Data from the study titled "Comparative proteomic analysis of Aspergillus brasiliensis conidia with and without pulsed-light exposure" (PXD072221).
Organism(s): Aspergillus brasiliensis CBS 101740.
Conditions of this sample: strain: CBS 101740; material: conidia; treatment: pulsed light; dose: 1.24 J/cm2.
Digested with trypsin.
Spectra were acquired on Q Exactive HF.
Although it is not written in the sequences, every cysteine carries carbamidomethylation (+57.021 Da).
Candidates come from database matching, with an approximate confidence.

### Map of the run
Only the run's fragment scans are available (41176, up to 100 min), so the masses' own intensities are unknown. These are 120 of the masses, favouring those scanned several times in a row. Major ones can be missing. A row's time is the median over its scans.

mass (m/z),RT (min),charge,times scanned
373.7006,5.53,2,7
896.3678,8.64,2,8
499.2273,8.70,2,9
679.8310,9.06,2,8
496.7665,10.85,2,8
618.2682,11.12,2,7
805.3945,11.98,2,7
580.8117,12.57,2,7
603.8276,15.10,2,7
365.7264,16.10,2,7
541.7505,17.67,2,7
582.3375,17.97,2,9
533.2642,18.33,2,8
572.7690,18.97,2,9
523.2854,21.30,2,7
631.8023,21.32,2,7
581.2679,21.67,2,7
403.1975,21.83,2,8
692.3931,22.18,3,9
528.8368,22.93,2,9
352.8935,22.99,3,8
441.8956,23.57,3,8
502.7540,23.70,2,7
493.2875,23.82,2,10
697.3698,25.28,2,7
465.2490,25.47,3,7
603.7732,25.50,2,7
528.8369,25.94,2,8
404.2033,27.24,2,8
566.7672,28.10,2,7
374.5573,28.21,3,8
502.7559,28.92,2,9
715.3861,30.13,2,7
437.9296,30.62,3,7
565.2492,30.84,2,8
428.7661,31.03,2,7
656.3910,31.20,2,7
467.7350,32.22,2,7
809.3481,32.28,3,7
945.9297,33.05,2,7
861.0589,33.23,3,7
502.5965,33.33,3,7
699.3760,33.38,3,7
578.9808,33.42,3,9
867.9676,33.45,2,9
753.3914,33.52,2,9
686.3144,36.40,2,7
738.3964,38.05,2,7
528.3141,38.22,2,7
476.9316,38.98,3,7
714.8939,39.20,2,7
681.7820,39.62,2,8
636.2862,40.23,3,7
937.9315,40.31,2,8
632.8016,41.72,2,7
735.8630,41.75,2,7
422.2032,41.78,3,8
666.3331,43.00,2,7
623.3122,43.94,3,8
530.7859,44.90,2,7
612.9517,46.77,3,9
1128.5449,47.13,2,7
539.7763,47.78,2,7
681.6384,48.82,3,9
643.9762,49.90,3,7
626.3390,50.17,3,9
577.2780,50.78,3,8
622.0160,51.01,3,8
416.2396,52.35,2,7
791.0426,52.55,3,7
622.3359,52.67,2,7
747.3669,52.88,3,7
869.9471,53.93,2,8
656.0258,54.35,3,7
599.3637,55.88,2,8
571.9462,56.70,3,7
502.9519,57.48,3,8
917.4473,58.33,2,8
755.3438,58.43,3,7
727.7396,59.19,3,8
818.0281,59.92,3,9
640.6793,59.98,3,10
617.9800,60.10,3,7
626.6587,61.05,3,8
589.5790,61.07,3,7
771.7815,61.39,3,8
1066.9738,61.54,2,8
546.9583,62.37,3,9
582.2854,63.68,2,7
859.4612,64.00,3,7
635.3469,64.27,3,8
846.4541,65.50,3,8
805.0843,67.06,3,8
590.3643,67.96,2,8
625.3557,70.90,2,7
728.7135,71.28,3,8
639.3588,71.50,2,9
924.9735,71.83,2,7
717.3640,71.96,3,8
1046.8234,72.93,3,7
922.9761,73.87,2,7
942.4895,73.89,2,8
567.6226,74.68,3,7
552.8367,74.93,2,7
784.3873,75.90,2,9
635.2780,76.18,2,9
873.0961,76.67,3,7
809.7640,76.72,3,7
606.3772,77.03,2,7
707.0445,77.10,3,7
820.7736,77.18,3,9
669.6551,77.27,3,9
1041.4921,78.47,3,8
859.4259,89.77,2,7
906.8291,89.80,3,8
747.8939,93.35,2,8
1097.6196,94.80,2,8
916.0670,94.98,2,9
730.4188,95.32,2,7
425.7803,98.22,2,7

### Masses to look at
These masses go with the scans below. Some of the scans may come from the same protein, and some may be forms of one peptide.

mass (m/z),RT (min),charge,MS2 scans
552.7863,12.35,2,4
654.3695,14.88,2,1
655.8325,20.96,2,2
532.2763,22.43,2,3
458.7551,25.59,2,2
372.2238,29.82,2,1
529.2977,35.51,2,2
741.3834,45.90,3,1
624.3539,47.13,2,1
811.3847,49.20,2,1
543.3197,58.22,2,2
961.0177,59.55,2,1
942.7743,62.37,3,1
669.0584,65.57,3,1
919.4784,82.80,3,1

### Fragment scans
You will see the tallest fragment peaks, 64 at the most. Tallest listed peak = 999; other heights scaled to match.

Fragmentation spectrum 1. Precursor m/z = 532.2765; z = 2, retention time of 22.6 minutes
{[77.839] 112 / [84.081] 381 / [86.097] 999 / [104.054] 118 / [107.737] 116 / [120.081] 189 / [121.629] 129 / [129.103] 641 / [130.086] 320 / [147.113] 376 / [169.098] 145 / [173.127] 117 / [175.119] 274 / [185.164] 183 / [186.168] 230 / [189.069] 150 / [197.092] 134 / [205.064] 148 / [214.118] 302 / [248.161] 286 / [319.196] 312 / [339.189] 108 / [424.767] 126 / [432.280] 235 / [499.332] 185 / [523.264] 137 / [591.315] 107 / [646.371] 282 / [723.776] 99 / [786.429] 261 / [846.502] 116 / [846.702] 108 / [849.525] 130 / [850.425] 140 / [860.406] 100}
Putative IDs:
- VNGM(+15.99)DVLATK - 99%
Fragment annotation:
{[77.839] 112 [n/a] / [84.081] 381 [K-NH3 immonium] / [86.097] 999 [L/I immonium] / [104.054] 118 [M immonium] / [107.737] 116 [n/a] / [120.081] 189 [n/a] / [121.629] 129 [n/a] / [129.103] 641 [y1-H2O] / [130.086] 320 [y1-NH3] / [147.113] 376 [y1] / [169.098] 145 [n/a] / [173.127] 117 [n/a] / [175.119] 274 [n/a] / [185.164] 183 [n/a] / [186.168] 230 [n/a] / [189.069] 150 [n/a] / [197.092] 134 [b2-NH3] / [205.064] 148 [GM(+15.99) internal] / [214.118] 302 [b2] / [248.161] 286 [y2] / [319.196] 312 [y3] / [339.189] 108 [n/a] / [424.767] 126 [n/a] / [432.280] 235 [y4] / [499.332] 185 [n/a] / [523.264] 137 [prec-H2O^2] / [591.315] 107 [n/a] / [646.371] 282 [y6] / [723.776] 99 [n/a] / [786.429] 261 [y8-CH4SO] / [846.502] 116 [n/a] / [846.702] 108 [n/a] / [849.525] 130 [n/a] / [850.425] 140 [y8] / [860.406] 100 [n/a]}

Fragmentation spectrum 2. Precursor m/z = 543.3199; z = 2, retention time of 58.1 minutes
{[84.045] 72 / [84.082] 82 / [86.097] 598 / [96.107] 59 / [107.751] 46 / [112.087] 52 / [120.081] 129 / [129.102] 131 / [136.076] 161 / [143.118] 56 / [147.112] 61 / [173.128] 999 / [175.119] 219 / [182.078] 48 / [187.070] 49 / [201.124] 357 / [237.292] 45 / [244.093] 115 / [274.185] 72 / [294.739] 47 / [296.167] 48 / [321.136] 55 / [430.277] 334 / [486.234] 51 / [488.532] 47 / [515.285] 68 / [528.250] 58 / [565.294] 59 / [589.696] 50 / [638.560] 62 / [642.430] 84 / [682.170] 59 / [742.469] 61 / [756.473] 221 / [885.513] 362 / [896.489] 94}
Putative IDs:
- SLENVLGVVR - 99%
Fragment annotation:
{[84.045] 72 [E-H2O immonium] / [84.082] 82 [n/a] / [86.097] 598 [L/I immonium] / [96.107] 59 [n/a] / [107.751] 46 [n/a] / [112.087] 52 [R-NH3 immonium] / [120.081] 129 [n/a] / [129.102] 131 [n/a] / [136.076] 161 [n/a] / [143.118] 56 [n/a] / [147.112] 61 [n/a] / [173.128] 999 [a2] / [175.119] 219 [y1] / [182.078] 48 [n/a] / [187.070] 49 [n/a] / [201.124] 357 [b2] / [237.292] 45 [n/a] / [244.093] 115 [EN internal] / [274.185] 72 [y2] / [294.739] 47 [n/a] / [296.167] 48 [n/a] / [321.136] 55 [n/a] / [430.277] 334 [y4] / [486.234] 51 [n/a] / [488.532] 47 [n/a] / [515.285] 68 [n/a] / [528.250] 58 [n/a] / [565.294] 59 [n/a] / [589.696] 50 [n/a] / [638.560] 62 [n/a] / [642.430] 84 [y6] / [682.170] 59 [n/a] / [742.469] 61 [n/a] / [756.473] 221 [y7] / [885.513] 362 [y8] / [896.489] 94 [n/a]}

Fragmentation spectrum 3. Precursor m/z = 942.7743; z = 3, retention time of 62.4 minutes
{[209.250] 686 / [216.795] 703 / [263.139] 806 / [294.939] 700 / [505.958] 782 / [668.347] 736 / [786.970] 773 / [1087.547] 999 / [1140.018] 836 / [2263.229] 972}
Putative IDs:
- YVNGIDDQGNTFAVEDPMRDELQAK with an M+1 precursor - 55%
Fragment annotation:
{[209.250] 686 [n/a] / [216.795] 703 [n/a] / [263.139] 806 [b2] / [294.939] 700 [n/a] / [505.958] 782 [n/a] / [668.347] 736 [n/a] / [786.970] 773 [n/a] / [1087.547] 999 [y9] / [1140.018] 836 [y20^2] / [2263.229] 972 [n/a]}

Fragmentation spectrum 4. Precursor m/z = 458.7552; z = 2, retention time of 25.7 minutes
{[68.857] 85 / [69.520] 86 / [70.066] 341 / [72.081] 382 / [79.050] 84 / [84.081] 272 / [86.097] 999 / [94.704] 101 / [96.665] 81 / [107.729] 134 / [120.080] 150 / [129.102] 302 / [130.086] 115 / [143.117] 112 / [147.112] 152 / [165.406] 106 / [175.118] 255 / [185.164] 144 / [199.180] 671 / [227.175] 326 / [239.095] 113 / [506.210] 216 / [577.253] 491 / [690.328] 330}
Putative IDs:
- LLIAGNCR - 95%
Fragment annotation:
{[68.857] 85 [n/a] / [69.520] 86 [n/a] / [70.066] 341 [n/a] / [72.081] 382 [n/a] / [79.050] 84 [n/a] / [84.081] 272 [n/a] / [86.097] 999 [L/I immonium] / [94.704] 101 [n/a] / [96.665] 81 [n/a] / [107.729] 134 [n/a] / [120.080] 150 [n/a] / [129.102] 302 [n/a] / [130.086] 115 [n/a] / [143.117] 112 [n/a] / [147.112] 152 [n/a] / [165.406] 106 [n/a] / [175.118] 255 [y1] / [185.164] 144 [n/a] / [199.180] 671 [a2] / [227.175] 326 [b2] / [239.095] 113 [n/a] / [506.210] 216 [y4] / [577.253] 491 [y5] / [690.328] 330 [y6]}

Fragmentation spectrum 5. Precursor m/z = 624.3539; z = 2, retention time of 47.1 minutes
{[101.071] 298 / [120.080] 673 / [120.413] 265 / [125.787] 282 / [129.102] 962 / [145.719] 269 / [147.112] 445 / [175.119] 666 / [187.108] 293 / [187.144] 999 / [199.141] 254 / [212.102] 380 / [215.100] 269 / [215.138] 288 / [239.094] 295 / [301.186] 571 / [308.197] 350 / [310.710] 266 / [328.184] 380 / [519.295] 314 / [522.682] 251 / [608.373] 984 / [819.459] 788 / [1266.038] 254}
Putative IDs:
- VDLTPNPPLPGK - 95%
Fragment annotation:
{[101.071] 298 [n/a] / [120.080] 673 [n/a] / [120.413] 265 [n/a] / [125.787] 282 [n/a] / [129.102] 962 [y1-H2O] / [145.719] 269 [n/a] / [147.112] 445 [y1] / [175.119] 666 [n/a] / [187.108] 293 [a2] / [187.144] 999 [n/a] / [199.141] 254 [n/a] / [212.102] 380 [n/a] / [215.100] 269 [b2] / [215.138] 288 [n/a] / [239.094] 295 [n/a] / [301.186] 571 [y3] / [308.197] 350 [PPL internal] / [310.710] 266 [n/a] / [328.184] 380 [b3] / [519.295] 314 [n/a] / [522.682] 251 [n/a] / [608.373] 984 [y6] / [819.459] 788 [y8] / [1266.038] 254 [n/a]}

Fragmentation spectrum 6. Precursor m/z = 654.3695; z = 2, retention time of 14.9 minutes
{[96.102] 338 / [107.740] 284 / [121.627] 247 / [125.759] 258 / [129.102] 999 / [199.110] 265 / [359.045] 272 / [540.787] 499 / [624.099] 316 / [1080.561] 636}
Putative IDs:
- KVPTALADHVEK - 60%
Fragment annotation:
{[96.102] 338 [n/a] / [107.740] 284 [n/a] / [121.627] 247 [n/a] / [125.759] 258 [n/a] / [129.102] 999 [y1-H2O] / [199.110] 265 [n/a] / [359.045] 272 [n/a] / [540.787] 499 [y10^2] / [624.099] 316 [n/a] / [1080.561] 636 [y10]}

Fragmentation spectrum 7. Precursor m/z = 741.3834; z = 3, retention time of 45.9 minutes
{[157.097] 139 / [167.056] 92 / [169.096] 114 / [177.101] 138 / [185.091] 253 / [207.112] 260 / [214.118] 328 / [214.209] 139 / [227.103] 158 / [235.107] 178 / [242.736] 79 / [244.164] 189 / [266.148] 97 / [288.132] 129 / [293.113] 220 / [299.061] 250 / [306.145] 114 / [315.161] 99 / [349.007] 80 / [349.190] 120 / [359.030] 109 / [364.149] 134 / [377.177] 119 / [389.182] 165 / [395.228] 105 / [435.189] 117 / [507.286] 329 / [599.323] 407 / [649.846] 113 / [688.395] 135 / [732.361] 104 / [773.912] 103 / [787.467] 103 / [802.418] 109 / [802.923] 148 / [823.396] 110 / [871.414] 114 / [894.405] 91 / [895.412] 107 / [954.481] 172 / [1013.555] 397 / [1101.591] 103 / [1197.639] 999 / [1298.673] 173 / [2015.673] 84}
Putative IDs:
- AAAYEIGFTTPSPEVSQTKPK - 99%
Fragment annotation:
{[157.097] 139 [PS-CO internal] / [167.056] 92 [n/a] / [169.096] 114 [n/a] / [177.101] 138 [n/a] / [185.091] 253 [PS internal] / [207.112] 260 [AY-CO internal] / [214.118] 328 [b3] / [214.209] 139 [n/a] / [227.103] 158 [PE internal] / [235.107] 178 [AY internal] / [242.736] 79 [n/a] / [244.164] 189 [y2] / [266.148] 97 [n/a] / [288.132] 129 [n/a] / [293.113] 220 [YE internal] / [299.061] 250 [n/a] / [306.145] 114 [AAY internal] / [315.161] 99 [n/a] / [349.007] 80 [n/a] / [349.190] 120 [n/a] / [359.030] 109 [n/a] / [364.149] 134 [AYE internal] / [377.177] 119 [b4] / [389.182] 165 [n/a] / [395.228] 105 [n/a] / [435.189] 117 [n/a] / [507.286] 329 [y9^2] / [599.323] 407 [y11^2] / [649.846] 113 [y12^2] / [688.395] 135 [y6] / [732.361] 104 [n/a] / [773.912] 103 [y14^2] / [787.467] 103 [y7] / [802.418] 109 [y15^2] / [802.923] 148 [y15^2 isotope] / [823.396] 110 [b8] / [871.414] 114 [n/a] / [894.405] 91 [n/a] / [895.412] 107 [n/a] / [954.481] 172 [n/a] / [1013.555] 397 [y9] / [1101.591] 103 [n/a] / [1197.639] 999 [y11] / [1298.673] 173 [y12] / [2015.673] 84 [n/a]}

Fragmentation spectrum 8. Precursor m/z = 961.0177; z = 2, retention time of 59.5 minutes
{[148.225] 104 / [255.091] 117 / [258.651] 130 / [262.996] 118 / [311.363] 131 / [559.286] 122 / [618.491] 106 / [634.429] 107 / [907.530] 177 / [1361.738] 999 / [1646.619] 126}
Putative IDs: unidentified

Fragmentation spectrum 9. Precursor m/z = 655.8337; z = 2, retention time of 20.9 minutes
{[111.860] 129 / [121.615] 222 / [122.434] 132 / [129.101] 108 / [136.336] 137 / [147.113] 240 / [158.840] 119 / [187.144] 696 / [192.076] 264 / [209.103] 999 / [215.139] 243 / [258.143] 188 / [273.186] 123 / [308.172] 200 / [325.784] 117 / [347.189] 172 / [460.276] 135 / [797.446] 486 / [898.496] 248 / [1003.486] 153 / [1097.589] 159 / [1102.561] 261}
Putative IDs:
- AHVDEEVAIAEK - 90%
Fragment annotation:
{[111.860] 129 [n/a] / [121.615] 222 [n/a] / [122.434] 132 [n/a] / [129.101] 108 [y1-H2O] / [136.336] 137 [n/a] / [147.113] 240 [y1] / [158.840] 119 [n/a] / [187.144] 696 [n/a] / [192.076] 264 [n/a] / [209.103] 999 [b2] / [215.139] 243 [n/a] / [258.143] 188 [y2-H2O] / [273.186] 123 [n/a] / [308.172] 200 [b3] / [325.784] 117 [n/a] / [347.189] 172 [y3] / [460.276] 135 [y4] / [797.446] 486 [n/a] / [898.496] 248 [n/a] / [1003.486] 153 [y9] / [1097.589] 159 [n/a] / [1102.561] 261 [y10]}

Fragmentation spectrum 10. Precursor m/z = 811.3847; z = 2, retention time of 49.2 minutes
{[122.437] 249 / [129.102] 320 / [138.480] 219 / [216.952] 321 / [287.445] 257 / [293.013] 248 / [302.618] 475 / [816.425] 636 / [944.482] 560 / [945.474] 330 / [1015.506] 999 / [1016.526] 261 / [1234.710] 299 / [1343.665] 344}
Putative IDs:
- FMNDVAGAPELGTSGR - 90%
Fragment annotation:
{[122.437] 249 [n/a] / [129.102] 320 [n/a] / [138.480] 219 [n/a] / [216.952] 321 [n/a] / [287.445] 257 [n/a] / [293.013] 248 [n/a] / [302.618] 475 [n/a] / [816.425] 636 [y8] / [944.482] 560 [y10] / [945.474] 330 [n/a] / [1015.506] 999 [y11] / [1016.526] 261 [n/a] / [1234.710] 299 [n/a] / [1343.665] 344 [y14]}

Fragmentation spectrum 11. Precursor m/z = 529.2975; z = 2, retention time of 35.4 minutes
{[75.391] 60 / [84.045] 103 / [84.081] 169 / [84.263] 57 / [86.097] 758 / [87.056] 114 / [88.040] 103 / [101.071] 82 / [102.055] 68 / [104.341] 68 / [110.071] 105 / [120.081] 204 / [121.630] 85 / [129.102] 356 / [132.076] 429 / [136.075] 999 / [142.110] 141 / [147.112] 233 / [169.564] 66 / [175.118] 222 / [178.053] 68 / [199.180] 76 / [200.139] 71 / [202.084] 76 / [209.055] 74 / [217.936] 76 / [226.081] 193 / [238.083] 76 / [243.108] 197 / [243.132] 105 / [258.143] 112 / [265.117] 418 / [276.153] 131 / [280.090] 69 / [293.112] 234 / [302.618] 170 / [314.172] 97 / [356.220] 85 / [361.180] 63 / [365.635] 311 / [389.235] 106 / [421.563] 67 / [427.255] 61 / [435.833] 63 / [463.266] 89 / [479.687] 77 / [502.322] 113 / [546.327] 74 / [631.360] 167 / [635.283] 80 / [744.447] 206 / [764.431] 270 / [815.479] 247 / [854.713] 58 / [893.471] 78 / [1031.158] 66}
Putative IDs:
- NQAIEIIEK - 99%
Fragment annotation:
{[75.391] 60 [n/a] / [84.045] 103 [E-H2O immonium] / [84.081] 169 [K-NH3 immonium] / [84.263] 57 [n/a] / [86.097] 758 [L/I immonium] / [87.056] 114 [a1] / [88.040] 103 [n/a] / [101.071] 82 [Q immonium] / [102.055] 68 [E immonium] / [104.341] 68 [n/a] / [110.071] 105 [n/a] / [120.081] 204 [n/a] / [121.630] 85 [n/a] / [129.102] 356 [y1-H2O] / [132.076] 429 [n/a] / [136.075] 999 [n/a] / [142.110] 141 [n/a] / [147.112] 233 [y1] / [169.564] 66 [n/a] / [175.118] 222 [n/a] / [178.053] 68 [n/a] / [199.180] 76 [n/a] / [200.139] 71 [n/a] / [202.084] 76 [n/a] / [209.055] 74 [n/a] / [217.936] 76 [n/a] / [226.081] 193 [b2-NH3] / [238.083] 76 [n/a] / [243.108] 197 [b2] / [243.132] 105 [n/a] / [258.143] 112 [y2-H2O] / [265.117] 418 [n/a] / [276.153] 131 [y2] / [280.090] 69 [n/a] / [293.112] 234 [n/a] / [302.618] 170 [n/a] / [314.172] 97 [n/a] / [356.220] 85 [n/a] / [361.180] 63 [n/a] / [365.635] 311 [n/a] / [389.235] 106 [y3] / [421.563] 67 [n/a] / [427.255] 61 [AIEI internal] / [435.833] 63 [n/a] / [463.266] 89 [y8-H2O^2] / [479.687] 77 [n/a] / [502.322] 113 [y4] / [546.327] 74 [n/a] / [631.360] 167 [y5] / [635.283] 80 [n/a] / [744.447] 206 [y6] / [764.431] 270 [b7-H2O] / [815.479] 247 [y7] / [854.713] 58 [n/a] / [893.471] 78 [b8-H2O] / [1031.158] 66 [n/a]}

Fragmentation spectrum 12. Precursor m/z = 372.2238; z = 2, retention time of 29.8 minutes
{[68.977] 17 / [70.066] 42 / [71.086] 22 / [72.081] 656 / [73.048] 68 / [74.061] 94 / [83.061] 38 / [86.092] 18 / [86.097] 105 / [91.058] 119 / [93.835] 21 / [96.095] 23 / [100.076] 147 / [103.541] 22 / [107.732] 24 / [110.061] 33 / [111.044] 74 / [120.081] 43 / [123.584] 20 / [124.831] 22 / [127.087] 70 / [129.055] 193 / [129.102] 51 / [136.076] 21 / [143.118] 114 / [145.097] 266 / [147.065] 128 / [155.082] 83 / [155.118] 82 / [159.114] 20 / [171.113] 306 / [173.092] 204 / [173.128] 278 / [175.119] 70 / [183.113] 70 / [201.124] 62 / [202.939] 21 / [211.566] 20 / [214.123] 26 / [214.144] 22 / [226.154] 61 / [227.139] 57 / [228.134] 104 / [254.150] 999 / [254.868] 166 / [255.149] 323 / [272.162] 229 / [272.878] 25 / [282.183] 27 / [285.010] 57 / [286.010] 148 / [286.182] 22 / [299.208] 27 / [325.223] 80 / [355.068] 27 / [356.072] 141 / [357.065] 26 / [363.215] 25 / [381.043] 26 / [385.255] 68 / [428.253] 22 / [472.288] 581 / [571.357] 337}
Putative IDs: none found

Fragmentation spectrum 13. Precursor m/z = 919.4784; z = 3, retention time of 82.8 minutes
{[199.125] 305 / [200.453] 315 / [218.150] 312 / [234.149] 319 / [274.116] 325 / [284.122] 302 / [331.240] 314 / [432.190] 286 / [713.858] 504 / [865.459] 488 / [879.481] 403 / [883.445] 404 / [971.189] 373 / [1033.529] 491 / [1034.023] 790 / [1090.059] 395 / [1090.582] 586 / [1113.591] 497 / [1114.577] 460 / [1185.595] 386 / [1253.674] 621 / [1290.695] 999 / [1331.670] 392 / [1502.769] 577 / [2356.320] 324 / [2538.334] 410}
Putative IDs:
- GSFANVIGSINSYLFAPDDREAVIAK with an M+2 precursor - 60%
Fragment annotation:
{[199.125] 305 [n/a] / [200.453] 315 [n/a] / [218.150] 312 [y2] / [234.149] 319 [n/a] / [274.116] 325 [b3-H2O] / [284.122] 302 [APD internal] / [331.240] 314 [y3] / [432.190] 286 [n/a] / [713.858] 504 [n/a] / [865.459] 488 [n/a] / [879.481] 403 [n/a] / [883.445] 404 [n/a] / [971.189] 373 [n/a] / [1033.529] 491 [y19^2] / [1034.023] 790 [y19^2 isotope] / [1090.059] 395 [y20^2] / [1090.582] 586 [n/a] / [1113.591] 497 [y10] / [1114.577] 460 [n/a] / [1185.595] 386 [n/a] / [1253.674] 621 [n/a] / [1290.695] 999 [n/a] / [1331.670] 392 [y12] / [1502.769] 577 [n/a] / [2356.320] 324 [n/a] / [2538.334] 410 [n/a]}

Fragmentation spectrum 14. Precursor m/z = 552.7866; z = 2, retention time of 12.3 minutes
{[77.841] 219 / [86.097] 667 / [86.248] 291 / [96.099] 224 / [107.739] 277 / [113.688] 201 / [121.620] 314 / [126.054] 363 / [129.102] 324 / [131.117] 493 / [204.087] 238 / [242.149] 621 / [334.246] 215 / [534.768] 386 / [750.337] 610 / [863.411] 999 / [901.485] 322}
Putative IDs:
- QLLHTYSDK - 40%
Fragment annotation:
{[77.841] 219 [n/a] / [86.097] 667 [L/I immonium] / [86.248] 291 [n/a] / [96.099] 224 [n/a] / [107.739] 277 [n/a] / [113.688] 201 [n/a] / [121.620] 314 [n/a] / [126.054] 363 [n/a] / [129.102] 324 [y1-H2O] / [131.117] 493 [n/a] / [204.087] 238 [n/a] / [242.149] 621 [b2] / [334.246] 215 [n/a] / [534.768] 386 [n/a] / [750.337] 610 [y6] / [863.411] 999 [y7] / [901.485] 322 [n/a]}

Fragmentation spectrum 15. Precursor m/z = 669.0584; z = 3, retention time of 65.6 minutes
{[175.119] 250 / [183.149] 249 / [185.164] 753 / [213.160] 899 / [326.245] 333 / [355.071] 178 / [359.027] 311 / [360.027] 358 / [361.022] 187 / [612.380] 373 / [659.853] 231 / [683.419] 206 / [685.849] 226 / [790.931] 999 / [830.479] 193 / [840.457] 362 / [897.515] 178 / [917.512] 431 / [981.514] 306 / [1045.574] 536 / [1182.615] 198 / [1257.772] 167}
Putative IDs:
- VLIVPLSTHQSFAPLVQR - 99%
Fragment annotation:
{[175.119] 250 [y1] / [183.149] 249 [n/a] / [185.164] 753 [a2] / [213.160] 899 [b2] / [326.245] 333 [b3] / [355.071] 178 [n/a] / [359.027] 311 [n/a] / [360.027] 358 [n/a] / [361.022] 187 [n/a] / [612.380] 373 [y5] / [659.853] 231 [n/a] / [683.419] 206 [y6] / [685.849] 226 [y12^2] / [790.931] 999 [y14^2] / [830.479] 193 [y7] / [840.457] 362 [y15^2] / [897.515] 178 [n/a] / [917.512] 431 [y8] / [981.514] 306 [n/a] / [1045.574] 536 [y9] / [1182.615] 198 [y10] / [1257.772] 167 [n/a]}

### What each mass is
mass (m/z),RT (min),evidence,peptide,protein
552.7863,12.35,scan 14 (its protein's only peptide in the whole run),QLLHTYSDK (only a guess),"NACHT domain-containing protein (A0A1L9U2A3), if the peptide is right (rests on one peptide)"
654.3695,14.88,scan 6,KVPTALADHVEK (uncertain),"Acetyl-CoA hydrolase (A0A1L9UJ45), if the peptide is right"
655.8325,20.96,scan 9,AHVDEEVAIAEK,Pyruvate dehydrogenase E1 component subunit alpha (A0A1L9UMV6)
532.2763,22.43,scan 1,VNGM(+15.99)DVLATK,Pyruvate dehydrogenase E1 component subunit alpha (A0A1L9UMV6)
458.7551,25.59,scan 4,LLIAGNCR,"NADH-ubiquinone oxidoreductase 78 kDa subunit, mitochondrial (A0A1L9UC52)"
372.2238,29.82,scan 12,no label,-
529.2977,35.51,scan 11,NQAIEIIEK,Phospho-2-dehydro-3-deoxyheptonate aldolase (A0A1L9U532)
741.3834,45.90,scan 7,AAAYEIGFTTPSPEVSQTKPK,"NADH-ubiquinone oxidoreductase 78 kDa subunit, mitochondrial (A0A1L9UC52)"
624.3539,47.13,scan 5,VDLTPNPPLPGK,Phosphatidylglycerol/phosphatidylinositol transfer protein (A0A1L9UXG6)
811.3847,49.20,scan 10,FMNDVAGAPELGTSGR,"NADH-ubiquinone oxidoreductase 78 kDa subunit, mitochondrial (A0A1L9UC52)"
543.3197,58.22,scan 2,SLENVLGVVR,Eukaryotic translation initiation factor 3 subunit M (A0A1L9U4R6)
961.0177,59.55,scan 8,no label,-
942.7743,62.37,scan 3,YVNGIDDQGNTFAVEDPMRDELQAK with an M+1 precursor (uncertain),"Mannitol 2-dehydrogenase (A0A1L9UFL0), if the peptide is right"
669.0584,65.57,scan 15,VLIVPLSTHQSFAPLVQR,glycine--tRNA ligase (A0A1L9UB14)
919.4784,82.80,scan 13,GSFANVIGSINSYLFAPDDREAVIAK with an M+2 precursor (uncertain),"Mannitol 2-dehydrogenase (A0A1L9UFL0), if the peptide is right"

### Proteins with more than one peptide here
- Scans 1 and 9: 2 peptides of Pyruvate dehydrogenase E1 component subunit alpha (ASPBRDRAFT_54744, A0A1L9UMV6). These scans cover residues 267-276 and 357-368 of its 404 residues.
- Scans 4, 7 and 10: 3 peptides of NADH-ubiquinone oxidoreductase 78 kDa subunit, mitochondrial (ASPBRDRAFT_131030, A0A1L9UC52). These scans cover residues 71-78, 189-204 and 527-547 of its 737 residues.